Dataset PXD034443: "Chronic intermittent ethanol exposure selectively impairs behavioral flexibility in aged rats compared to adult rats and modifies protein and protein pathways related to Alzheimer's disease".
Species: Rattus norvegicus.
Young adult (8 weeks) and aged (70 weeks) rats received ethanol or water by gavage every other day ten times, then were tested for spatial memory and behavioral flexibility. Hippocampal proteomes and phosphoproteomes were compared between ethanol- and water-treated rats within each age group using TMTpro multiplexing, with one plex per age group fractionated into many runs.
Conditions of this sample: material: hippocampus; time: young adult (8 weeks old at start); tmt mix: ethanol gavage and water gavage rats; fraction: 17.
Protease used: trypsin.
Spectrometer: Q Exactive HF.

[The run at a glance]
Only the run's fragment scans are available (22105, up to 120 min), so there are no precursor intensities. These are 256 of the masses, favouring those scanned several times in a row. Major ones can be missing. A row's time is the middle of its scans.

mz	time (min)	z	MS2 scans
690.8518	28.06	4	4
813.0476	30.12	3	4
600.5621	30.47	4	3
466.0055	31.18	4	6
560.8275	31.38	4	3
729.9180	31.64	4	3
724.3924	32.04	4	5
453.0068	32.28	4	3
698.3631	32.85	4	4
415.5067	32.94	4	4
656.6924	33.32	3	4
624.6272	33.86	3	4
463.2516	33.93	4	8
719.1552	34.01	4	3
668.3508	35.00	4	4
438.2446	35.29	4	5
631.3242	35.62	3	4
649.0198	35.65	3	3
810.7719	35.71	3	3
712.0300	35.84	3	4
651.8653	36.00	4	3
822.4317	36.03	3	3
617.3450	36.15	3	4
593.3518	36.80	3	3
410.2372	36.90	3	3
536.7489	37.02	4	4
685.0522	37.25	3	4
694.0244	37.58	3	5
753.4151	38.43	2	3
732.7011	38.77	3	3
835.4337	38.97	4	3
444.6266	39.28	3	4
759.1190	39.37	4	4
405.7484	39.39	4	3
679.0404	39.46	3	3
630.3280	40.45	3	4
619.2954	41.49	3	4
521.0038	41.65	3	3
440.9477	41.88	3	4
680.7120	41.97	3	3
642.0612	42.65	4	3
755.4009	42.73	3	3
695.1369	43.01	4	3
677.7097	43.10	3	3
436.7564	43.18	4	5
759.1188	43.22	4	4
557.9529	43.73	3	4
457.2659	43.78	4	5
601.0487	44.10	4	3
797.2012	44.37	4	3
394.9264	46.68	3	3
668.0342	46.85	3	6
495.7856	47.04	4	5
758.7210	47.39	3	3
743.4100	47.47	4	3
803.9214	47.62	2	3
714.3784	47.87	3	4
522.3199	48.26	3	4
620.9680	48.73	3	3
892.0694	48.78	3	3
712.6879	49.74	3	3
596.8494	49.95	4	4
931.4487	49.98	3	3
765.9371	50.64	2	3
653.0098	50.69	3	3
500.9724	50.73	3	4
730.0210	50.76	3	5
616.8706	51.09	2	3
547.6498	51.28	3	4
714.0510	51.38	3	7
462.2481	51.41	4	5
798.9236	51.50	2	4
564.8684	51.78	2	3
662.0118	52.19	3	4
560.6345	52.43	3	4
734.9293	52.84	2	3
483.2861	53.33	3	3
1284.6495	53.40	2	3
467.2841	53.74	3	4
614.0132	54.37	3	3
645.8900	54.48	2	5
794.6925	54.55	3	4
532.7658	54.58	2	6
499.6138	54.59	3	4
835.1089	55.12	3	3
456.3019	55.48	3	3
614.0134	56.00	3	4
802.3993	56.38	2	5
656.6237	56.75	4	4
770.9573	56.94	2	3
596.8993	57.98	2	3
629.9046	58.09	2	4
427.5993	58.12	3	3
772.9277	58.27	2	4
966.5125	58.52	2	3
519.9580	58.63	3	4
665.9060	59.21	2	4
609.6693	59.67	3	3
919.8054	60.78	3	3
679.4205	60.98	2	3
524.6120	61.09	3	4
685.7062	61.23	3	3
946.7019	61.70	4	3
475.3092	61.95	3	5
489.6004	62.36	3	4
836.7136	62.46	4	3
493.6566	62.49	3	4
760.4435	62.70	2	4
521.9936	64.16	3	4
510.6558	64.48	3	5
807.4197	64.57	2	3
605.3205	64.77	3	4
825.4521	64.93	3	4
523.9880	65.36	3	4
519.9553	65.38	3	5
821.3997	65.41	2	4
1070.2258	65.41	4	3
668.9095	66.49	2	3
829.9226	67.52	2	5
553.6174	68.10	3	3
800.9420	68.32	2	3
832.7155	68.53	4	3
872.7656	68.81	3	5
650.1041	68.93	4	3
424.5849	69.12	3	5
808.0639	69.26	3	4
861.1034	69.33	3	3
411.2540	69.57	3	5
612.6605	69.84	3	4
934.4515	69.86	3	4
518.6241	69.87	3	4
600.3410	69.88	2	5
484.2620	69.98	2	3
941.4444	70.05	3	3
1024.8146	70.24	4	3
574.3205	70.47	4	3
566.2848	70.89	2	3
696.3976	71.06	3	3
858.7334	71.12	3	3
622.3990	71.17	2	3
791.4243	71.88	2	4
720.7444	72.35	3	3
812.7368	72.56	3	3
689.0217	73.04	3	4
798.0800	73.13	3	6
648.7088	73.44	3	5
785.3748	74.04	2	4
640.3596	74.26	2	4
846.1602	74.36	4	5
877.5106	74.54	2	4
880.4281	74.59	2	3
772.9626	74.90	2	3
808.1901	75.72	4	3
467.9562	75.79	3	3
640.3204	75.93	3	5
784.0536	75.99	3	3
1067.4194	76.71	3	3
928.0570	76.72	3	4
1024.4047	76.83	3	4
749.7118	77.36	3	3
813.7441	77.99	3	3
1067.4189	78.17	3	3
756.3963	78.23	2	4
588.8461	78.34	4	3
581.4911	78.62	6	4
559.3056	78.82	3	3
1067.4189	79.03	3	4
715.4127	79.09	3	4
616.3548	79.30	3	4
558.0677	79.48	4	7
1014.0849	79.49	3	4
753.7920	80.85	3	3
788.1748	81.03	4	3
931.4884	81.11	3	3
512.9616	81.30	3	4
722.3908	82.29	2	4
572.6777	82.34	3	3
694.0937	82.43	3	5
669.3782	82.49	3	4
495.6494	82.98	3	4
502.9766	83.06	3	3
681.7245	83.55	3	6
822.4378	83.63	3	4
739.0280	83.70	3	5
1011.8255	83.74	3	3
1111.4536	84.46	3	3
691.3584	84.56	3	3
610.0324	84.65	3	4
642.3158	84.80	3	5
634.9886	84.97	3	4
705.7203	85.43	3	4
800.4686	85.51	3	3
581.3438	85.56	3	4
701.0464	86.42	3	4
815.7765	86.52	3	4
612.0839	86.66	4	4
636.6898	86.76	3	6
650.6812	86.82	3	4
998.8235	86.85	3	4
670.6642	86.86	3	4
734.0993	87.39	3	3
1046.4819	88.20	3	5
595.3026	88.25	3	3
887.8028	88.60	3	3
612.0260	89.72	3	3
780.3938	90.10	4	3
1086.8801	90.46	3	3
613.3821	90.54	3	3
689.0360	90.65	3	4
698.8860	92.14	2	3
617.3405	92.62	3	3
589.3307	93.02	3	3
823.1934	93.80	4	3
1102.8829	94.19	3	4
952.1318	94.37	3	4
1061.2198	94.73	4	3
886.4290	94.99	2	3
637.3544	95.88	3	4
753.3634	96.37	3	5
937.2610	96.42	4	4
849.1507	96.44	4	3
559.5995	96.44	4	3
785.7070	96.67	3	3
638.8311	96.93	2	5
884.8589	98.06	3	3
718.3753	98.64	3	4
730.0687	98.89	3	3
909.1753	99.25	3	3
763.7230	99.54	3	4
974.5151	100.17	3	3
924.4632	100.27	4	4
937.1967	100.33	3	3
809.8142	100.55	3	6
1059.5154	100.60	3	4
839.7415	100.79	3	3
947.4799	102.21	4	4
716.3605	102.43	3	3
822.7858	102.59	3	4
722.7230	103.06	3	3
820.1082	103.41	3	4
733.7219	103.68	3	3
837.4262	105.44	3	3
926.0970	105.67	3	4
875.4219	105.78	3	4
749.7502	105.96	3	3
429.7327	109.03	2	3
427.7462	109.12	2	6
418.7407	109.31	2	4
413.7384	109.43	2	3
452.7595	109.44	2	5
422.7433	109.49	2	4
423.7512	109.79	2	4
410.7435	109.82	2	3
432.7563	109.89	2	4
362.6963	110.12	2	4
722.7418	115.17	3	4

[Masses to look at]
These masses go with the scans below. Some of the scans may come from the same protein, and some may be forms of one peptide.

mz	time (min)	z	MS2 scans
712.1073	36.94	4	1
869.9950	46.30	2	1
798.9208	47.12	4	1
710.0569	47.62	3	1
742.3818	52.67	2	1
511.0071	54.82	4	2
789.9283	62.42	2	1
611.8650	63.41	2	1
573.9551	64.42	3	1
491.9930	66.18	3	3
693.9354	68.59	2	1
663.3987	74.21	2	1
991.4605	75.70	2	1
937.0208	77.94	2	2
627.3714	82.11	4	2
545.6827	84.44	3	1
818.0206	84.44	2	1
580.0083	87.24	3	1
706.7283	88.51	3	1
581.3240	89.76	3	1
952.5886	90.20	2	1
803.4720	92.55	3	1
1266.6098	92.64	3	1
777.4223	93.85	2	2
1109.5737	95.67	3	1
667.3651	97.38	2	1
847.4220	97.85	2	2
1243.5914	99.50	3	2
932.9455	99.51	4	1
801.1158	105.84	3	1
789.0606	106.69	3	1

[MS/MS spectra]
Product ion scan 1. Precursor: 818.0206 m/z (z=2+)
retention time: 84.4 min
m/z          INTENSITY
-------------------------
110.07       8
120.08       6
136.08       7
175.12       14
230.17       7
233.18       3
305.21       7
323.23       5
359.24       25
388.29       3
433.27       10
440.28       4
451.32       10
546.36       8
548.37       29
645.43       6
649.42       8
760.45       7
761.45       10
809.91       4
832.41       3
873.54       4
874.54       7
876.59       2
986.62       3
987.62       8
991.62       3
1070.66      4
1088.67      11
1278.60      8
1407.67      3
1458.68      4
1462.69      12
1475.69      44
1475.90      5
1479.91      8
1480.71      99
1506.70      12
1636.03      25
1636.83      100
Marked peaks:
451.32	y1
548.37	y2
649.42	y3
433.27	b1
546.36	b2
645.43	b3
760.45	b4
873.54	b5
986.62	b6
305.21	whole tag
Leading candidate: [+304.2071]-QLVDLLTPK[+304.2071] (prob. 99%)
From: IQ calmodulin-binding motif-containing protein 1 (Iqcb1, A0A8I5ZLP5)

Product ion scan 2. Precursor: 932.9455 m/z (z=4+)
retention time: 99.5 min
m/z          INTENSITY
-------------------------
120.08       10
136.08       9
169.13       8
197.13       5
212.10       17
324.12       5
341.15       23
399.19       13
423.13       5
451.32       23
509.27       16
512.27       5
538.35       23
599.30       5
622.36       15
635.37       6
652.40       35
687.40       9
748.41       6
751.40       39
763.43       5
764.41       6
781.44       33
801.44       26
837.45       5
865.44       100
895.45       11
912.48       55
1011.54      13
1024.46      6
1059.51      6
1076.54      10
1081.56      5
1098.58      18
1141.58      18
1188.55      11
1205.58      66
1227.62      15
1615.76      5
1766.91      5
Marked peaks:
451.32	y1
538.35	y2
652.40	y3
781.44	y4
912.48	y5
1011.54	y6
1098.58	y7
1227.62	y8
1615.76	y11
509.27	b2
622.36	b3
751.40	b4
865.44	b5
1076.54	b7
1205.58	b8
635.37	y3-NH3
763.43	y4-H2O
764.41	y4-NH3
895.45	y5-NH3
1081.56	y7-NH3
687.40	b4-CH4SO
801.44	b5-CH4SO
1059.51	b7-NH3
1141.58	b8-CH4SO
1188.55	b8-NH3
837.45	a5
169.13	internal PV-CO
197.13	internal PV
212.10	internal NP
341.15	internal ENP
399.19	internal PVSD
423.13	internal FDC[+57.0215]
512.27	internal PVSDL
599.30	internal PVSDLS
120.08	immonium F
136.08	immonium Y
Leading candidate: [+304.2071]-GM[+15.9949]LENPNEPVSDLSYFDC[+57.0215]IESVMENSK[+304.2071] (prob. 99%)
From: Talin 2 (Tln2, D3ZA84)

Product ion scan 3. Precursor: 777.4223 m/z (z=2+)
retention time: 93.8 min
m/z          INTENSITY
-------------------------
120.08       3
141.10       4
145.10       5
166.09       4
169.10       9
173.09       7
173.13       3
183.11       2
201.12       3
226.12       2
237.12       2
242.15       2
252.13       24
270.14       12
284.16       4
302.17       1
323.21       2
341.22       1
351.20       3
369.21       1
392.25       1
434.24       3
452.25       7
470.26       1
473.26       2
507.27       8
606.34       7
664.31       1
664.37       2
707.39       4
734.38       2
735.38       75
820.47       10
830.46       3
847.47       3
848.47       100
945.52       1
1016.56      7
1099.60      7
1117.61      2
Marked peaks:
166.09	y1
237.12	y2
392.25	b1
507.27	b2
606.34	b3
735.38	b4
848.47	b5
945.52	b6
1016.56	b7
1117.61	b8
830.46	b5-H2O
1099.60	b8-H2O
707.39	a4
820.47	a5
141.10	internal PA-CO
145.10	internal AT-CO
169.10	internal PA
173.09	internal AT
173.13	internal TV-CO
183.11	internal TV-H2O
201.12	internal TV
252.13	internal PAT-H2O
270.14	internal PAT
284.16	internal TVT-H2O
302.17	internal TVT
369.21	internal PATV
470.26	internal PATVT
120.08	immonium F
Leading candidate: [+304.2071]-SDVEIPATVTAF (prob. 99%)
From: Gamma-adducin (Add3, Q62847)

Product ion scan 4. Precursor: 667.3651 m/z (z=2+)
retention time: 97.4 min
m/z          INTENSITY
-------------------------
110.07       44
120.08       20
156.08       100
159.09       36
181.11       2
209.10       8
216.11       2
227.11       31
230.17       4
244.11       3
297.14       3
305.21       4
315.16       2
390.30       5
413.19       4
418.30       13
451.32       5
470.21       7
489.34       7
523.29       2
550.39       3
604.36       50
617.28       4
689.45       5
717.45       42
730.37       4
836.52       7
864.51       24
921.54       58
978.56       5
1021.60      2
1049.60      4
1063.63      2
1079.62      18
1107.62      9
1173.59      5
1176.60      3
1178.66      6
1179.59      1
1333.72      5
Marked peaks:
156.08	y1
227.11	y2
413.19	y3
470.21	y4
617.28	y5
730.37	y6
418.30	b1
489.34	b2
604.36	b3
717.45	b4
864.51	b5
921.54	b6
1107.62	b7
1178.66	b8
209.10	y2-H2O
390.30	a1
689.45	a4
836.52	a5
1079.62	a7
1333.72	precursor
216.11	internal GW-CO
244.11	internal GW
110.07	immonium H
120.08	immonium F
159.09	immonium W
305.21	whole tag
Leading candidate: [+304.2071]-LADLFGWAH (prob. 99%)
From: Gamma-adducin (Add3, Q62847)

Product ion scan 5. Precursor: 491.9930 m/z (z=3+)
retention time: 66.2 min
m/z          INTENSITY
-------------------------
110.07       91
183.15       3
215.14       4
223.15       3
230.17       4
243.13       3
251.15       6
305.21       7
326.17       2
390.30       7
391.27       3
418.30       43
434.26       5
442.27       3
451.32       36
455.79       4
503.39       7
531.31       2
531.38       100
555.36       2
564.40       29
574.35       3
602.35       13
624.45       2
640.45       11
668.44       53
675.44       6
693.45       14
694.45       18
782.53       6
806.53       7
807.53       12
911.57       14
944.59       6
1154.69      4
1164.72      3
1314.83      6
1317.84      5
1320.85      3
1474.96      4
Marked peaks:
451.32	y1
564.40	y2
693.45	y3
806.53	y4
418.30	b1
531.38	b2
668.44	b3
391.27	b4++
455.79	b5++
675.44	y3-H2O
390.30	a1
503.39	a2
640.45	a3
215.14	internal LE-CO
223.15	internal IH-CO
243.13	internal LE
251.15	internal IH
110.07	immonium H
305.21	whole tag
Leading candidate: [+304.2071]-LIHLEIK[+304.2071] (prob. 90%)
From: Dual specificity mitogen-activated protein kinase kinase 1 (Map2k1, Q01986) (or a close relative)

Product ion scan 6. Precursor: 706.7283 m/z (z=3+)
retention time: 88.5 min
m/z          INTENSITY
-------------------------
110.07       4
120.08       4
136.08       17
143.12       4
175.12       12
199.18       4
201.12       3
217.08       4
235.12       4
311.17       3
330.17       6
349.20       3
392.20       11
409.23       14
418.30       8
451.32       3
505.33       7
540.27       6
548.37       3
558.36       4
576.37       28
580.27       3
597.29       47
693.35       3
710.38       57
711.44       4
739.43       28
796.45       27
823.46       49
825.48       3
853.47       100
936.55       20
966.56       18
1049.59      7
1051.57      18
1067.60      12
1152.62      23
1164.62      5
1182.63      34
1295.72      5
Marked peaks:
175.12	y1
409.23	y3
540.27	y4
597.29	y5
710.38	y6
823.46	y7
936.55	y8
1051.57	y9
1152.62	y10
418.30	b1
505.33	b2
576.37	b3
739.43	b4
796.45	b5
853.47	b6
966.56	b7
1067.60	b8
1182.63	b9
1295.72	b10
392.20	y3-NH3
580.27	y5-NH3
693.35	y6-NH3
558.36	b3-H2O
1049.59	b8-H2O
1164.62	b9-H2O
548.37	a3
711.44	a4
825.48	a6
217.08	internal TD
235.12	internal PH
330.17	internal ITD
110.07	immonium H
136.08	immonium Y
Leading candidate: [+304.2071]-LSAYGGITDIIIGMPHR (prob. 99%)
From: 2-oxoadipate dehydrogenase complex component E1 (Dhtkd1, Q4KLP0)

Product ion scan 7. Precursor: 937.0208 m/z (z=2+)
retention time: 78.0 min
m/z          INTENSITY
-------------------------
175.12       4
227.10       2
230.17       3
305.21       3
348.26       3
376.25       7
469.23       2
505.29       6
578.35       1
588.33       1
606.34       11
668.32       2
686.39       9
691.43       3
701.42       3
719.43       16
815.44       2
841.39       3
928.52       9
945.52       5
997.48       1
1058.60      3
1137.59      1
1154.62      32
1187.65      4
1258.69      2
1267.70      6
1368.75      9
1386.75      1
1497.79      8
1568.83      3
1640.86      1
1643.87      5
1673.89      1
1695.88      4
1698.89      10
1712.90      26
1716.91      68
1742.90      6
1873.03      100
Marked peaks:
175.12	y1
686.39	y6
815.44	y7
928.52	y8
1154.62	y10
1267.70	y11
1368.75	y12
1497.79	y13
376.25	b1
505.29	b2
606.34	b3
719.43	b4
945.52	b6
1058.60	b7
1187.65	b8
1258.69	b9
1386.75	b10
1137.59	y10-NH3
588.33	b3-H2O
701.42	b4-H2O
348.26	a1
578.35	a3
691.43	a4
1873.03	precursor
469.23	internal PEIE
668.32	internal PEIEAQ
305.21	whole tag
Leading candidate: [+304.2071]-AETLPEIEAQLAQR (prob. 99%)
From: Liprin-alpha-3 (Ppfia3, Q91Z79)

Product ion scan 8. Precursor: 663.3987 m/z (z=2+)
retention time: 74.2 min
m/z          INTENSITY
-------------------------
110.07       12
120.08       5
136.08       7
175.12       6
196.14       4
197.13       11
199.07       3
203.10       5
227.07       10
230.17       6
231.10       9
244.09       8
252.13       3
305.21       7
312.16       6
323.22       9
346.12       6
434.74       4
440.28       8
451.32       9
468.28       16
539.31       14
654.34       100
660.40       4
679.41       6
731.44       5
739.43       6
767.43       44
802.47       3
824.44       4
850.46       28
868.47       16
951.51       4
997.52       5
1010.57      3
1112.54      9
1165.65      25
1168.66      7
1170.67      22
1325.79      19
Marked peaks:
175.12	y1
679.41	b4
1325.79	precursor
120.08	immonium F
136.08	immonium Y
305.21	whole tag
Leading candidate: [+304.2071]-AGFVPVYLR (prob. 70%)
From: RNA cytidine acetyltransferase (Nat10, A6HNS0), if the peptide is right

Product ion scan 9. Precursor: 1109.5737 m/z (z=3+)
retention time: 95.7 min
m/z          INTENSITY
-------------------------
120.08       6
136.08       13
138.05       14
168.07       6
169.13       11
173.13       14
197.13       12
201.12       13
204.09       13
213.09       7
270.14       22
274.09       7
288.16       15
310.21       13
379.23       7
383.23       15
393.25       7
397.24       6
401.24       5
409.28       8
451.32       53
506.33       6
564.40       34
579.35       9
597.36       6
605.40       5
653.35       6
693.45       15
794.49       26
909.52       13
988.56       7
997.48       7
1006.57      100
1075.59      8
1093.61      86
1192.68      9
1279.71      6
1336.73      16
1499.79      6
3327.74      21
Marked peaks:
451.32	y1
564.40	y2
693.45	y3
794.49	y4
909.52	y5
1006.57	y6
1093.61	y7
1192.68	y8
1279.71	y9
1336.73	y10
1499.79	y11
201.12	b2
288.16	b3
401.24	b4
597.36	b6
988.56	y6-H2O
1075.59	y7-H2O
270.14	b3-H2O
383.23	b4-H2O
579.35	b6-H2O
173.13	a2
169.13	internal PV-CO
197.13	internal PV
213.09	internal PD
310.21	internal LPV
393.25	internal PVPV
397.24	internal SLPV
409.28	internal VPVL
506.33	internal PVPVL
605.40	internal PVPVLV
653.35	internal PVLVED
136.08	immonium Y
Leading candidate: SISLPVPVLVEDTSSSSEYGSVSPDTELK[+304.2071] (prob. 99%)
From: mitogen-activated protein kinase kinase kinase (Map3k5, A0A8I6AEL0)

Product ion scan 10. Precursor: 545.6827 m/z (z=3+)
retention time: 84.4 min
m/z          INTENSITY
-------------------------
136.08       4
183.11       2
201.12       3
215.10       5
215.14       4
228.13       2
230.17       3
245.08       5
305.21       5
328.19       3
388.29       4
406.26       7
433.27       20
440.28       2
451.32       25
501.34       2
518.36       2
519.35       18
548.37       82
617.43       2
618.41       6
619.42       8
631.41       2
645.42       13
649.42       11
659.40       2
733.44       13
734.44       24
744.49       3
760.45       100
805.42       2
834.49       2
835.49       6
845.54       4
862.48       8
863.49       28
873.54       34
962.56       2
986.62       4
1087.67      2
Same neutral mass as scan 1, in a different charge state and at about the same time. The peaks in common include that scan's b1, b3, b4, b5, b6, y1, y2 and y3.
Marked peaks:
451.32	y1
548.37	y2
649.42	y3
433.27	b1
645.42	b3
760.45	b4
873.54	b5
986.62	b6
1087.67	b7
631.41	y3-H2O
744.49	y4-H2O
518.36	a2
617.43	a3
845.54	a5
215.10	internal VD
215.14	internal LT
328.19	internal LVD
305.21	whole tag
Leading candidate: [+304.2071]-QLVDLLTPK[+304.2071] (prob. 99%)
From: IQ calmodulin-binding motif-containing protein 1 (Iqcb1, A0A8I5ZLP5)

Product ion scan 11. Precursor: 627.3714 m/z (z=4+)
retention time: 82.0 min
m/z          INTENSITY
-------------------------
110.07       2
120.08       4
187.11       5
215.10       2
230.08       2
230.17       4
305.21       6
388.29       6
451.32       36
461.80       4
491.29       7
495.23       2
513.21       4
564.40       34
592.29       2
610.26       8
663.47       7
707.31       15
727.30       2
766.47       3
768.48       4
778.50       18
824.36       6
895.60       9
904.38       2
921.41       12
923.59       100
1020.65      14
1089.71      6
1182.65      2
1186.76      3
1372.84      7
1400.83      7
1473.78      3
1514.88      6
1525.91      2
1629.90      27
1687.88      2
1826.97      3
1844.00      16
Marked peaks:
451.32	y1
564.40	y2
663.47	y3
778.50	y4
491.29	b1
923.59	b2
1020.65	b3
1400.83	b6
1514.88	b7
1629.90	b8
1844.00	b10
1826.97	b10-NH3
895.60	a2
1372.84	a6
187.11	internal DV-CO
215.10	internal DV
230.08	internal ND
495.23	internal PPWN
513.21	internal PWND
592.29	internal PPPWN
610.26	internal PPWND
707.31	internal PPPWND
727.30	internal PWNDVD
305.21	whole tag
Leading candidate: [+304.2071]-WK[+304.2071]PPPWNDVDVLK[+304.2071] (prob. 99%)
From: NADH dehydrogenase [ubiquinone] iron-sulfur protein 2, mitochondrial (Ndufs2, Q641Y2)

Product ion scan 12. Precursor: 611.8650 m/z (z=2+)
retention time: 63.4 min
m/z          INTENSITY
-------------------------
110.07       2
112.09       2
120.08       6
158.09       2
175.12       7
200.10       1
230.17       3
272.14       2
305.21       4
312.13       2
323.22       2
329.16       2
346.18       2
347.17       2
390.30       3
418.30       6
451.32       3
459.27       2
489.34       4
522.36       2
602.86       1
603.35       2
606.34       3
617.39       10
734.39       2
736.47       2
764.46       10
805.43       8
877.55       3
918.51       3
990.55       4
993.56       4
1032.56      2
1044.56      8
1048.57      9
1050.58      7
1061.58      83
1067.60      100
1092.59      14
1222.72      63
Marked peaks:
175.12	y1
346.18	y3
459.27	y4
606.34	y5
734.39	y6
805.43	y7
418.30	b1
489.34	b2
617.39	b3
764.46	b4
877.55	b5
158.09	y1-NH3
272.14	y2-NH3
329.16	y3-NH3
390.30	a1
736.47	a4
602.86	precursor-H2O++
603.35	precursor-NH3++
1222.72	precursor
112.09	immonium R-NH3
120.08	immonium F
305.21	whole tag
Leading candidate: [+304.2071]-LAQFIGNR (prob. 99%)
From: Nucleolar protein 56 (Nop56, F7FCF9)

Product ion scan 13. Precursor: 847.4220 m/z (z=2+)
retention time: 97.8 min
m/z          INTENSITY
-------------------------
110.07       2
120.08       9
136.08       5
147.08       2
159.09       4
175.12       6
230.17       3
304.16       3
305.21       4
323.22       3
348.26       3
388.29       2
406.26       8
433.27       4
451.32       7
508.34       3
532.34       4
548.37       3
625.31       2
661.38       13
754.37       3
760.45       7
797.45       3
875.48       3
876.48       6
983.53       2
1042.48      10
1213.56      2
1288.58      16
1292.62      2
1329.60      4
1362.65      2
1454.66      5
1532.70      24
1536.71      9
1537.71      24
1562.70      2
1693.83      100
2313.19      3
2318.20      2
Marked peaks:
175.12	y1
304.16	y2
1288.58	y9
406.26	b1
797.45	b4
983.53	b5
1693.83	precursor
120.08	immonium F
159.09	immonium W
305.21	whole tag
Leading candidate: [+304.2071]-TPFFWMFEER (prob. 85%)
From: NADH dehydrogenase [ubiquinone] iron-sulfur protein 2, mitochondrial (Ndufs2, Q641Y2)

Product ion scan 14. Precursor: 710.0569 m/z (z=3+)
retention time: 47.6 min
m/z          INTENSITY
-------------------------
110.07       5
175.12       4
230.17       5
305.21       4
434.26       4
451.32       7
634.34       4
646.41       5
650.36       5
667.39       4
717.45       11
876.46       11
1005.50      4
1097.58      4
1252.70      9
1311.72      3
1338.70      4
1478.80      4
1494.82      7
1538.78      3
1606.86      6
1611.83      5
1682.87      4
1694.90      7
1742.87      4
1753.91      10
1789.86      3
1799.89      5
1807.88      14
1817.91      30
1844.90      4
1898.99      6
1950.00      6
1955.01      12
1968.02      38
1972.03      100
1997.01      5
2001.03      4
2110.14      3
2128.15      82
Marked peaks:
175.12	y1
650.36	y5
876.46	y7
1005.50	y8
1494.82	y10
1694.90	y12
434.26	b1
634.34	b3
1252.70	b6
1478.80	b8
1606.86	b9
1753.91	b10
2128.15	precursor
305.21	whole tag
Leading candidate: [+304.2071]-EAEGK[+304.2071]EPEQFLSR (prob. 99%)
From: IQ calmodulin-binding motif-containing protein 1 (Iqcb1, A0A8I5ZLP5)

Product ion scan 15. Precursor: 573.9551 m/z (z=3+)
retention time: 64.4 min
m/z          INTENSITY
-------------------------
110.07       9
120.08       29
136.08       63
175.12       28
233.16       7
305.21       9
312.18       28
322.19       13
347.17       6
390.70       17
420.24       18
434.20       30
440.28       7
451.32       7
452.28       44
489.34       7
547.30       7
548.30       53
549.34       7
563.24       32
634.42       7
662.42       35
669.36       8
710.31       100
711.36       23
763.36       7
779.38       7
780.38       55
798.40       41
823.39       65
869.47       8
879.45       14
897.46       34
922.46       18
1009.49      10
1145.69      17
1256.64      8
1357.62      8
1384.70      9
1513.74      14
Marked peaks:
175.12	y1
347.17	y3
434.20	y4
563.24	y5
710.31	y6
823.39	y7
922.46	y8
1009.49	y9
420.24	b1
548.30	b2
711.36	b3
798.40	b4
897.46	b5
780.38	b4-H2O
879.45	b5-H2O
869.47	a5
120.08	immonium F
136.08	immonium Y
305.21	whole tag
Leading candidate: [+304.2071]-DQYSVIFESGDR (prob. 99%)
From: Eukaryotic translation initiation factor 3 subunit B (Eif3b, Q4G061)

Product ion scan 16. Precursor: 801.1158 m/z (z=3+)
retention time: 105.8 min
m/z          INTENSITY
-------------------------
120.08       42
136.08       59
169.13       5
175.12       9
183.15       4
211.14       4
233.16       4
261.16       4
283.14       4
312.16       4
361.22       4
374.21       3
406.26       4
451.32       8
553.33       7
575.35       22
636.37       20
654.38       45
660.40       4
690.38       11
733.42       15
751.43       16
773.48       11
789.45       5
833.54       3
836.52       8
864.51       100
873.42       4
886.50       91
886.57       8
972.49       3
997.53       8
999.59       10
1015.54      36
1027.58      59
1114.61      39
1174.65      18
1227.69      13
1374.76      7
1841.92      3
Marked peaks:
175.12	y1
361.22	y3
575.35	y5
690.38	y6
789.45	y7
886.50	y8
1015.54	y9
1114.61	y10
1227.69	y11
1374.76	y12
406.26	b1
553.33	b2
654.38	b3
751.43	b4
864.51	b5
1027.58	b6
1174.65	b7
997.53	y9-H2O
636.37	b3-H2O
733.42	b4-H2O
836.52	a5
999.59	a6
183.15	internal PL-CO
211.14	internal PL
233.16	internal FL-CO
261.16	internal FL
312.16	internal PVD
374.21	internal PLY
120.08	immonium F
136.08	immonium Y
Leading candidate: [+304.2071]-TFTPLYFLVEPVDTLSVR (prob. 99%)
From: Neogenin (Neo1, P97603)

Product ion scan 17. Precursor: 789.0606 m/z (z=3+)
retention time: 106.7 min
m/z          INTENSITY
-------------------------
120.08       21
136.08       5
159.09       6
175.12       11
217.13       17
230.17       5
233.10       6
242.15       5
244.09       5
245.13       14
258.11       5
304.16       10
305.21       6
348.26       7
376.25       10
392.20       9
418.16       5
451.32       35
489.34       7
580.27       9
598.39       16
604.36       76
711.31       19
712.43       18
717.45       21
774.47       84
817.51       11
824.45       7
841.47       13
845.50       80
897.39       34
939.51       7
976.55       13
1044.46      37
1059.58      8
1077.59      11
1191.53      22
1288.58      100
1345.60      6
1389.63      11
Relative to scan 13, this peptide measures about 671.33 Da heavier. The peaks in common include scan 13's y1, y2 and y9. Shifted by that mass: scan 13's b1 to 1077.59 (b8 here).
Marked peaks:
175.12	y1
304.16	y2
580.27	y4
711.31	y5
897.39	y6
1044.46	y7
1191.53	y8
1288.58	y9
1389.63	y10
376.25	b1
489.34	b2
604.36	b3
717.45	b4
774.47	b5
845.50	b6
976.55	b7
1077.59	b8
1059.58	b8-H2O
348.26	a1
817.51	a6
217.13	internal PF-CO
233.10	internal MT
242.15	internal IGA
245.13	internal PF
392.20	internal PFF
120.08	immonium F
159.09	immonium W
305.21	whole tag
Leading candidate: [+304.2071]-ALDIGAMTPFFWMFEER (prob. 99%)
From: NADH dehydrogenase [ubiquinone] iron-sulfur protein 2, mitochondrial (Ndufs2, Q641Y2)

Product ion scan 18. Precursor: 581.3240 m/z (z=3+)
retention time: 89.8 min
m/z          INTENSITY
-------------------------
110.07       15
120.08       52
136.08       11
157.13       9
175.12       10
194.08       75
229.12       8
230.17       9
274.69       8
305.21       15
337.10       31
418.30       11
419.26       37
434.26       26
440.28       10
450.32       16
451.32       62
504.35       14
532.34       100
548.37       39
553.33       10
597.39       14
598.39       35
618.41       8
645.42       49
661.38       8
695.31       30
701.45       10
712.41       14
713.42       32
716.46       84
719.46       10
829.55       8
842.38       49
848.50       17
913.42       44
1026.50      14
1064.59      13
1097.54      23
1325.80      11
Marked peaks:
175.12	y1
695.31	y5
842.38	y6
913.42	y7
1026.50	y8
1097.54	y9
419.26	b1
532.34	b2
645.42	b3
716.46	b4
829.55	b5
504.35	a2
120.08	immonium F
136.08	immonium Y
305.21	whole tag
Leading candidate: [+304.2071]-NIIALAFDYNQR (prob. 99%)
From: LDL receptor related protein 1B (Lrp1b, F1M443)

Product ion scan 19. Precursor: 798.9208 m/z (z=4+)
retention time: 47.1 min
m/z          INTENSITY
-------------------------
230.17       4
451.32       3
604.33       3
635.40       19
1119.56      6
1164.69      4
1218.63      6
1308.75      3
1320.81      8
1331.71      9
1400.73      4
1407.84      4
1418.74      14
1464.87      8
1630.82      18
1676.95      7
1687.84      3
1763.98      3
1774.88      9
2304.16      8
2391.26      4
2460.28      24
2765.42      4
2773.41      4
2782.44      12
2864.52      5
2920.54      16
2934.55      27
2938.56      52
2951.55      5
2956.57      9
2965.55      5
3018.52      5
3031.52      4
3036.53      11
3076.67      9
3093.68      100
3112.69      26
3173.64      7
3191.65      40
Marked peaks:
451.32	y1
635.40	y3
604.33	b3
1119.56	b7
1218.63	b8
1331.71	b9
1418.74	b10
1630.82	b12
1687.84	b13
1774.88	b14
2391.26	b17
1320.81	y7-H3PO4
1407.84	y8-H3PO4
1464.87	y9-H3PO4
1676.95	y11-H3PO4
1763.98	y12-H3PO4
1400.73	b10-H2O
2460.28	b18-H3PO4
Leading candidate: [+304.2071]-SPDRTEEVLSPDGSPSK[+304.2071]S[+79.9663]PSK[+304.2071] (prob. 85%); else [+304.2071]-SPDRTEEVLSPDGSPS[+79.9663]K[+304.2071]SPSK[+304.2071] (prob. 10%)
These differ only in where the modification sits.
From: Gamma-adducin (Add3, Q62847)

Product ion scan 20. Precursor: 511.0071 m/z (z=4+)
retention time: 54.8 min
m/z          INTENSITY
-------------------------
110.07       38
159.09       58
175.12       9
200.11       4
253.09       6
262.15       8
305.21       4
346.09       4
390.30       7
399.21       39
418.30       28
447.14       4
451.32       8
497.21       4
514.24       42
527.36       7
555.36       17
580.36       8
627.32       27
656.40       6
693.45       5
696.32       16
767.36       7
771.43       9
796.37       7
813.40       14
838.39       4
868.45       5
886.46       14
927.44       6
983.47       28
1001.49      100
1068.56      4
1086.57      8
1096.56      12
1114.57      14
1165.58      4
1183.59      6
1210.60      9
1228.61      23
Marked peaks:
175.12	y1
262.15	y2
399.21	y3
200.11	y3++
514.24	y4
627.32	y5
813.40	y6
927.44	y7
418.30	b1
555.36	b2
656.40	b3
771.43	b4
886.46	b5
1001.49	b6
1114.57	b7
1228.61	b8
497.21	y4-NH3
796.37	y6-NH3
868.45	b5-H2O
983.47	b6-H2O
1096.56	b7-H2O
1210.60	b8-H2O
390.30	a1
527.36	a2
1086.57	a7
253.09	internal DH
346.09	internal DDD
447.14	internal TDDD
110.07	immonium H
159.09	immonium W
305.21	whole tag
Leading candidate: [+304.2071]-LHTDDDLNWLDHSR (prob. 99%)
From: Talin 2 (Tln2, D3ZA84)

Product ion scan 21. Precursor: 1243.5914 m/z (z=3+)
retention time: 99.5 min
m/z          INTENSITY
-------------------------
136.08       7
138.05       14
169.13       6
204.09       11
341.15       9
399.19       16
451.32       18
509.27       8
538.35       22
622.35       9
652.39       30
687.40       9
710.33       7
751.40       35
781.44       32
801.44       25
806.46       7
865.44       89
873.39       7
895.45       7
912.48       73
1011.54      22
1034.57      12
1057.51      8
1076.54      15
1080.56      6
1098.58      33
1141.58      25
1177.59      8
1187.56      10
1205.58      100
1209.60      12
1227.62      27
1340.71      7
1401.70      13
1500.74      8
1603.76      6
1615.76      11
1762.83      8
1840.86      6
The same neutral mass as scan 2, in a different charge state and at about the same time. Shared peaks include scan 2's y2, y3, y4, y5, y6, y7, y8 and y11.
Marked peaks:
451.32	y1
538.35	y2
652.39	y3
781.44	y4
912.48	y5
1011.54	y6
1098.58	y7
1227.62	y8
1340.71	y9
1500.74	y10
1615.76	y11
1762.83	y12
509.27	b2
622.35	b3
751.40	b4
865.44	b5
1076.54	b7
1205.58	b8
1401.70	b10
1603.76	b12
895.45	y5-NH3
1080.56	y7-H2O
1209.60	y8-H2O
687.40	b4-CH4SO
801.44	b5-CH4SO
1141.58	b8-CH4SO
1177.59	a8
341.15	internal ENP
399.19	internal PVSD
136.08	immonium Y
Leading candidate: [+304.2071]-GM[+15.9949]LENPNEPVSDLSYFDC[+57.0215]IESVMENSK[+304.2071] (prob. 99%)
From: Talin 2 (Tln2, D3ZA84)

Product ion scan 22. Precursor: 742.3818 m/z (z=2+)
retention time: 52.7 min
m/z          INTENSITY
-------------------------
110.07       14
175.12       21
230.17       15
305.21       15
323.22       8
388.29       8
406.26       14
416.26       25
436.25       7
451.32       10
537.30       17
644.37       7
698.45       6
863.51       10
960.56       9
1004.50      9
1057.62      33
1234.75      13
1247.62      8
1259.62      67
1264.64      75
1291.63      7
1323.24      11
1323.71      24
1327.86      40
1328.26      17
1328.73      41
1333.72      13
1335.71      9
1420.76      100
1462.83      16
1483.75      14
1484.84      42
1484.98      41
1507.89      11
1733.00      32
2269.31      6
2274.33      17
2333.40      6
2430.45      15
Marked peaks:
175.12	y1
416.26	y3
644.37	y5
436.25	b1
1004.50	b6-CH4SO
1291.63	b8-H2O
1483.75	precursor
305.21	whole tag
Leading candidate: [+304.2071]-MQM[+15.9949]EIDQLR (prob. 85%)
From: Liprin-alpha-3 (Ppfia3, Q91Z79)

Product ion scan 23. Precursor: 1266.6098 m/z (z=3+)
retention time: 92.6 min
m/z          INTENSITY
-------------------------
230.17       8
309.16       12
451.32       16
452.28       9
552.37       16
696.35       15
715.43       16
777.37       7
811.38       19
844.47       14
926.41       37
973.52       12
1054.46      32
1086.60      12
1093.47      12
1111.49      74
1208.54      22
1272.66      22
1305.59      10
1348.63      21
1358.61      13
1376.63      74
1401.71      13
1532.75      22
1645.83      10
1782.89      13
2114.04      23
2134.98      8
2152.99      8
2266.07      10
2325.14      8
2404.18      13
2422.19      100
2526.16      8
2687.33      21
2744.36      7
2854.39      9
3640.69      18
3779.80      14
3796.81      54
Marked peaks:
451.32	y1
552.37	y2
715.43	y3
844.47	y4
973.52	y5
1086.60	y6
1272.66	y8
1401.71	y9
1532.75	y10
1645.83	y11
1782.89	y12
2114.04	y15
2325.14	y17
2422.19	y18
2687.33	y21
2744.36	y22
452.28	b1
696.35	b3
811.38	b4
926.41	b5
1054.46	b6
1111.49	b7
1208.54	b8
1305.59	b9
1376.63	b10
2152.99	b17
2266.07	b18
2526.16	b20
2404.18	y18-H2O
2854.39	y23-H2O
1093.47	b7-H2O
1358.61	b10-H2O
2134.98	b17-H2O
1348.63	a10
309.16	internal PPN
Leading candidate: [+304.2071]-FEDDDQGPPAPPNPFSHLMEGELEEYTK[+304.2071] (prob. 99%)
From: Gamma-adducin (Add3, Q62847)

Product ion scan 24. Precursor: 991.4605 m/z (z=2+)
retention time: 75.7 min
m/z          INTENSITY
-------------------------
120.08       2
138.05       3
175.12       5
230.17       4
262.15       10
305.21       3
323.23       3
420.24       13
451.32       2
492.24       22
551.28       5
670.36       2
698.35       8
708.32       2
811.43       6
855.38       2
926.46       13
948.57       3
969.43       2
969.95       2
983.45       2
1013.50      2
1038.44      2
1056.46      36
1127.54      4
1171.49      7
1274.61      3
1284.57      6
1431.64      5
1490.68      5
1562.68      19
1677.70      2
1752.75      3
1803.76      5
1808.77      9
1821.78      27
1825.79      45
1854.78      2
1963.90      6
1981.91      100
Marked peaks:
175.12	y1
262.15	y2
492.24	y4
708.32	y6
855.38	y7
969.43	y8
1056.46	y9
1171.49	y10
1284.57	y11
1431.64	y12
1562.68	y13
420.24	b1
551.28	b2
698.35	b3
811.43	b4
926.46	b5
1013.50	b6
1127.54	b7
1274.61	b8
1490.68	b10
1038.44	y9-H2O
670.36	a3
1981.91	precursor
120.08	immonium F
305.21	whole tag
Leading candidate: [+304.2071]-DMFLDSNFTDTESR (prob. 99%)
From: mitogen-activated protein kinase kinase kinase (Map3k5, A0A8I6AEL0)

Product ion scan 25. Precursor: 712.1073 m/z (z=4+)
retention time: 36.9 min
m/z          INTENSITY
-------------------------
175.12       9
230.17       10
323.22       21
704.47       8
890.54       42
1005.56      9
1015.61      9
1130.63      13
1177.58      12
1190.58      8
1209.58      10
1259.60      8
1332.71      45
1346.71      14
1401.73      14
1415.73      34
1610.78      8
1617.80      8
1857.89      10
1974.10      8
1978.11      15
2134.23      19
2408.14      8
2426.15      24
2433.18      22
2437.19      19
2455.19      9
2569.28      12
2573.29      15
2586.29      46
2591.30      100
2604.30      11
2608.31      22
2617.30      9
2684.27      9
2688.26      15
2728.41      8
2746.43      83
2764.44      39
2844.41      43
Marked peaks:
175.12	y1
704.47	y3
890.54	y5
1005.56	y6
1332.71	y9
1015.61	b3
1130.63	b4
1346.71	b6
1401.73	y10-H3PO4
1617.80	y12-H3PO4
1415.73	b7-H3PO4
1857.89	b11-H3PO4
Leading candidate: [+304.2071]-YK[+304.2071]DDTDS[+79.9663]PTEDGEK[+304.2071]PR (prob. 99%)
From: E3 ubiquitin-protein ligase (Mgrn1, A0A8I5ZLH3)

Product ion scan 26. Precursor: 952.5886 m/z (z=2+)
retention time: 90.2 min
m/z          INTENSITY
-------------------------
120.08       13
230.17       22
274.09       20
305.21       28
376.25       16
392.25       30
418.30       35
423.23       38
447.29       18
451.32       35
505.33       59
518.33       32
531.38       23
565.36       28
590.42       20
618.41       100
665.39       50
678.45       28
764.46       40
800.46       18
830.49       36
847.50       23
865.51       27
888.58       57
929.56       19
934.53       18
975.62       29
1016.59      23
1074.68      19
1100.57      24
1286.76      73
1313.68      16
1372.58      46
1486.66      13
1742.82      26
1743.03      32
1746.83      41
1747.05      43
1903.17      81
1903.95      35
Marked peaks:
451.32	y1
565.36	y2
678.45	y3
888.58	y5
975.62	y6
1074.68	y7
1286.76	y9
392.25	b1
505.33	b2
618.41	b3
830.49	b5
929.56	b6
1016.59	b7
590.42	a3
305.21	whole tag
Leading candidate: [+304.2071]-SLLPDVSPILNK[+304.2071] (prob. 99%)
From: ST8 alpha-N-acetyl-neuraminide alpha-2,8-sialyltransferase 3 (St8sia3, G3V8D0)

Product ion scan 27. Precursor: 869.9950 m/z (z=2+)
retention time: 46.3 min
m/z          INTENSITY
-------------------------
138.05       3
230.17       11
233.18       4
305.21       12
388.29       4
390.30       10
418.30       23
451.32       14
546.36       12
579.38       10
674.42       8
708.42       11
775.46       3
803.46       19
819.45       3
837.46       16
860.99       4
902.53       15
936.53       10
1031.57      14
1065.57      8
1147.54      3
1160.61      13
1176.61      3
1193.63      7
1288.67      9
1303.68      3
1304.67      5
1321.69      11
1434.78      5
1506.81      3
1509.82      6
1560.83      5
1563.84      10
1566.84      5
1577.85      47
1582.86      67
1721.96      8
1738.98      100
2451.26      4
Marked peaks:
451.32	y1
579.38	y2
708.42	y3
837.46	y4
936.53	y5
1065.57	y6
1193.63	y7
1321.69	y8
418.30	b1
546.36	b2
674.42	b3
803.46	b4
902.53	b5
1031.57	b6
1160.61	b7
1288.67	b8
819.45	y4-H2O
1176.61	y7-NH3
1303.68	y8-H2O
1304.67	y8-NH3
390.30	a1
775.46	a4
860.99	precursor-H2O++
1738.98	precursor
305.21	whole tag
Leading candidate: [+304.2071]-IQQEVEEQK[+304.2071] (prob. 99%)
From: IQ calmodulin-binding motif-containing protein 1 (Iqcb1, A0A8I5ZLP5)

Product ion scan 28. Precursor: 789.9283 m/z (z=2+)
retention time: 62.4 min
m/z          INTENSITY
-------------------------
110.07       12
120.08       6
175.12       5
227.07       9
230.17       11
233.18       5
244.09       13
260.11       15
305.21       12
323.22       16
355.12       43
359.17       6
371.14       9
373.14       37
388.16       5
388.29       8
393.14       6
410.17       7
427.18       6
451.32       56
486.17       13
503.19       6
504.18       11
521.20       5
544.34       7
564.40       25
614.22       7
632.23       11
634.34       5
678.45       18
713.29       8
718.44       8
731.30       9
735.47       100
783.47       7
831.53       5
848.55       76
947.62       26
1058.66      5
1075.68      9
Marked peaks:
451.32	y1
564.40	y2
678.45	y3
735.47	y4
848.55	y5
947.62	y6
1075.68	y7
373.14	b3
504.18	b4
632.23	b5
731.30	b6
718.44	y4-NH3
831.53	y5-NH3
1058.66	y7-NH3
227.07	b2-H2O
355.12	b3-H2O
486.17	b4-H2O
614.22	b5-H2O
713.29	b6-H2O
244.09	internal DQ
260.11	internal QM
359.17	internal MQV
388.16	internal QMQ
503.19	internal DQMQ
305.21	whole tag
Leading candidate: EDQMQVIGNLK[+304.2071] (prob. 99%)
From: Talin 2 (Tln2, D3ZA84)

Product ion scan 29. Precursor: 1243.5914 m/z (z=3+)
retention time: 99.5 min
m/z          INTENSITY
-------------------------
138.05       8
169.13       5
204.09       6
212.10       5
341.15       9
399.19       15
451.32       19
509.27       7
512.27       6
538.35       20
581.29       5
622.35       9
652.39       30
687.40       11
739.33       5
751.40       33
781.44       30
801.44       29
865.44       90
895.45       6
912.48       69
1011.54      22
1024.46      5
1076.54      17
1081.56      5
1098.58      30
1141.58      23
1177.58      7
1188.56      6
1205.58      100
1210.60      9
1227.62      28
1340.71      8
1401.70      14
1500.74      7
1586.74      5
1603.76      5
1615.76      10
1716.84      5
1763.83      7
The same precursor as scan 21 and at about the same time. Shared peaks include that scan's y4, y5, y6, y7, y8, y9, y10 and y11.
Marked peaks:
451.32	y1
538.35	y2
652.39	y3
781.44	y4
912.48	y5
1011.54	y6
1098.58	y7
1227.62	y8
1340.71	y9
1500.74	y10
1615.76	y11
509.27	b2
622.35	b3
751.40	b4
865.44	b5
1076.54	b7
1205.58	b8
1401.70	b10
1603.76	b12
1716.84	b13
895.45	y5-NH3
1081.56	y7-NH3
1210.60	y8-NH3
687.40	b4-CH4SO
801.44	b5-CH4SO
1141.58	b8-CH4SO
1188.56	b8-NH3
1586.74	b12-NH3
1177.58	a8
212.10	internal NP
341.15	internal ENP
399.19	internal PVSD
512.27	internal PVSDL
Leading candidate: [+304.2071]-GM[+15.9949]LENPNEPVSDLSYFDC[+57.0215]IESVMENSK[+304.2071] (prob. 99%)
From: Talin 2 (Tln2, D3ZA84)

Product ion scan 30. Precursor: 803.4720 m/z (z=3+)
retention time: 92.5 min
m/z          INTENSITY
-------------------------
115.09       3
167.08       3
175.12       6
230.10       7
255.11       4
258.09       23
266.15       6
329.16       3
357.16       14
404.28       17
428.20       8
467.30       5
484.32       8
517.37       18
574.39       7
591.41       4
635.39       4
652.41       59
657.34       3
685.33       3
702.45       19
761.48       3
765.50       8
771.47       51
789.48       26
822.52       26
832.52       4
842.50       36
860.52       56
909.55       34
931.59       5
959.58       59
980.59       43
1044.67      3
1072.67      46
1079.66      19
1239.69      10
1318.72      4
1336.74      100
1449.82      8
Marked peaks:
175.12	y1
484.32	y4
652.41	y6
765.50	y7
822.52	y8
909.55	y9
980.59	y10
1079.66	y11
1239.69	y12
1336.74	y13
1449.82	y14
404.28	b1
517.37	b2
574.39	b3
702.45	b4
789.48	b5
860.52	b6
959.58	b7
1072.67	b8
467.30	y4-NH3
635.39	y6-NH3
1318.72	y13-H2O
771.47	b5-H2O
842.50	b6-H2O
761.48	a5
832.52	a6
931.59	a7
1044.67	a8
230.10	internal PC[+57.0215]-CO
258.09	internal PC[+57.0215]
266.15	internal PAP
357.16	internal PC[+57.0215]V
428.20	internal PC[+57.0215]VA
Leading candidate: [+304.2071]-VIGQSAVLPC[+57.0215]VASGLPAPVIR (prob. 99%)
From: Neogenin (Neo1, P97603)

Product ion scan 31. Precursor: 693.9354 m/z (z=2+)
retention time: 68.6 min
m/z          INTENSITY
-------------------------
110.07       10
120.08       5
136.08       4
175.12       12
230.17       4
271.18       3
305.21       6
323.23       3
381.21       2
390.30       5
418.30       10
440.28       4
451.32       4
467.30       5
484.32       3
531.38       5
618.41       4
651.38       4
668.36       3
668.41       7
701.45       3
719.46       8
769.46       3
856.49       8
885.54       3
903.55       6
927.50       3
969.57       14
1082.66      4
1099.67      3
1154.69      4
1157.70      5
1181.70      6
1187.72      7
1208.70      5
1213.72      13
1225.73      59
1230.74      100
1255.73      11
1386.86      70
Marked peaks:
175.12	y1
484.32	y4
668.41	y6
769.46	y7
856.49	y8
969.57	y9
418.30	b1
531.38	b2
618.41	b3
719.46	b4
903.55	b6
1099.67	b8
271.18	y2-NH3
467.30	y4-NH3
651.38	y6-NH3
701.45	b4-H2O
885.54	b6-H2O
390.30	a1
1386.86	precursor
381.21	internal PSPV
305.21	whole tag
Leading candidate: [+304.2071]-LLSTPSPVIR (prob. 99%)
From: IQ calmodulin-binding motif-containing protein 1 (Iqcb1, A0A8I5ZLP5)

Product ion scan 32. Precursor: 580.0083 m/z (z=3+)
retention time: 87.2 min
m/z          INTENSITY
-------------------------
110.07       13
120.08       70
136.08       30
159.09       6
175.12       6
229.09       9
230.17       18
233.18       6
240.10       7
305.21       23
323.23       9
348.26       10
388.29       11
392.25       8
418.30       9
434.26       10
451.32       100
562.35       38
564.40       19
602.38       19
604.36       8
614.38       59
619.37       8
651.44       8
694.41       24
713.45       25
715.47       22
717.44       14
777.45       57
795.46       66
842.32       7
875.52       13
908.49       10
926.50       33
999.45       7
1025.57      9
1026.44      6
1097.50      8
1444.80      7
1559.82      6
Marked peaks:
451.32	y1
614.38	y2
713.45	y3
434.26	b1
694.41	b3
795.46	b4
926.50	b5
1025.57	b6
777.45	b4-H2O
908.49	b5-H2O
120.08	immonium F
136.08	immonium Y
305.21	whole tag
Leading candidate: [+304.2071]-EFITMVVYK[+304.2071] (prob. 99%)
From: Calpain-7 (Capn7, Q499T5)

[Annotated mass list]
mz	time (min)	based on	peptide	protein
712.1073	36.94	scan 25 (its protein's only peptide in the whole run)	[+304.2071]-YK[+304.2071]DDTDS[+79.9663]PTEDGEK[+304.2071]PR	Mgrn1 (rests on one peptide)
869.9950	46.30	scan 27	[+304.2071]-IQQEVEEQK[+304.2071]	Iqcb1
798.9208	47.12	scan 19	[+304.2071]-SPDRTEEVLSPDGSPSK[+304.2071]S[+79.9663]PSK[+304.2071] (site uncertain)	Add3
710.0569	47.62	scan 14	[+304.2071]-EAEGK[+304.2071]EPEQFLSR	Iqcb1
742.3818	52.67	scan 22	[+304.2071]-MQM[+15.9949]EIDQLR	Ppfia3
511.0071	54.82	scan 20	[+304.2071]-LHTDDDLNWLDHSR	Tln2
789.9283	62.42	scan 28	EDQMQVIGNLK[+304.2071]	Tln2
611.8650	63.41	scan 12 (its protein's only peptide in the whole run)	[+304.2071]-LAQFIGNR	Nop56 (rests on one peptide)
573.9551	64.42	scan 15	[+304.2071]-DQYSVIFESGDR	Eif3b
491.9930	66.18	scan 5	[+304.2071]-LIHLEIK[+304.2071]	Map2k1 (or a close relative)
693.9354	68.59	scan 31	[+304.2071]-LLSTPSPVIR	Iqcb1
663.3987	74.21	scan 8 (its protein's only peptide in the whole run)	[+304.2071]-AGFVPVYLR (uncertain)	Nat10, if the peptide is right (rests on one peptide)
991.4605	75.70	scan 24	[+304.2071]-DMFLDSNFTDTESR	Map3k5
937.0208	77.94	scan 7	[+304.2071]-AETLPEIEAQLAQR	Ppfia3
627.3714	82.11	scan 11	[+304.2071]-WK[+304.2071]PPPWNDVDVLK[+304.2071]	Ndufs2
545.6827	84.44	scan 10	[+304.2071]-QLVDLLTPK[+304.2071]	Iqcb1
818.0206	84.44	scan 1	[+304.2071]-QLVDLLTPK[+304.2071]	Iqcb1
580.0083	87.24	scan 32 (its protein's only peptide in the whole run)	[+304.2071]-EFITMVVYK[+304.2071]	Capn7 (rests on one peptide)
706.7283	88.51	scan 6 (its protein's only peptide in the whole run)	[+304.2071]-LSAYGGITDIIIGMPHR	Dhtkd1 (rests on one peptide)
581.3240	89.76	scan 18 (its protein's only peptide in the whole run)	[+304.2071]-NIIALAFDYNQR	Lrp1b (rests on one peptide)
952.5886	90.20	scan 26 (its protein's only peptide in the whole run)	[+304.2071]-SLLPDVSPILNK[+304.2071]	St8sia3 (rests on one peptide)
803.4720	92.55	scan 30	[+304.2071]-VIGQSAVLPC[+57.0215]VASGLPAPVIR	Neo1
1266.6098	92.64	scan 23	[+304.2071]-FEDDDQGPPAPPNPFSHLMEGELEEYTK[+304.2071]	Add3
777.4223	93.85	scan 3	[+304.2071]-SDVEIPATVTAF	Add3
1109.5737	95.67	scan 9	SISLPVPVLVEDTSSSSEYGSVSPDTELK[+304.2071]	Map3k5
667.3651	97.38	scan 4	[+304.2071]-LADLFGWAH	Add3
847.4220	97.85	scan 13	[+304.2071]-TPFFWMFEER	Ndufs2
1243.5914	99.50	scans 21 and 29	[+304.2071]-GM[+15.9949]LENPNEPVSDLSYFDC[+57.0215]IESVMENSK[+304.2071]	Tln2
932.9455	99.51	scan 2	[+304.2071]-GM[+15.9949]LENPNEPVSDLSYFDC[+57.0215]IESVMENSK[+304.2071]	Tln2
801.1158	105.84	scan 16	[+304.2071]-TFTPLYFLVEPVDTLSVR	Neo1
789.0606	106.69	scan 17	[+304.2071]-ALDIGAMTPFFWMFEER	Ndufs2

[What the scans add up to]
- Scans 1, 10, 14, 27 and 31: 4 peptides of IQ calmodulin-binding motif-containing protein 1 (Iqcb1, A0A8I5ZLP5). These scans cover residues 218-227, 276-293 and 529-541 of its 598 residues.
- Scans 2, 20, 21, 28 and 29: 3 peptides of Talin 2 (Tln2, D3ZA84). These scans cover residues 169-182, 1300-1310 and 1379-1405 of its 2559 residues.
- Scans 3, 4, 19 and 23: 4 peptides of Gamma-adducin (Add3, Q62847). These scans cover residues 147-155, 402-413, 540-567 and 663-683 of its 705 residues.
- Scans 7 and 22: 2 peptides of Liprin-alpha-3 (Ppfia3, Q91Z79). These scans cover residues 368-381 and 490-498 of its 1192 residues.
- Scans 9 and 24: 2 peptides of mitogen-activated protein kinase kinase kinase (Map3k5, A0A8I6AEL0). These scans cover residues 406-419 and 971-999 of its 1381 residues.
- Scans 11, 13 and 17: 3 peptides of NADH dehydrogenase [ubiquinone] iron-sulfur protein 2, mitochondrial (Ndufs2, Q641Y2). These scans cover residues 61-73 and 191-207 of its 463 residues.
- Scans 16 and 30: 2 peptides of Neogenin (Neo1, P97603). These scans cover residues 18-35 and 230-250 of its 1377 residues.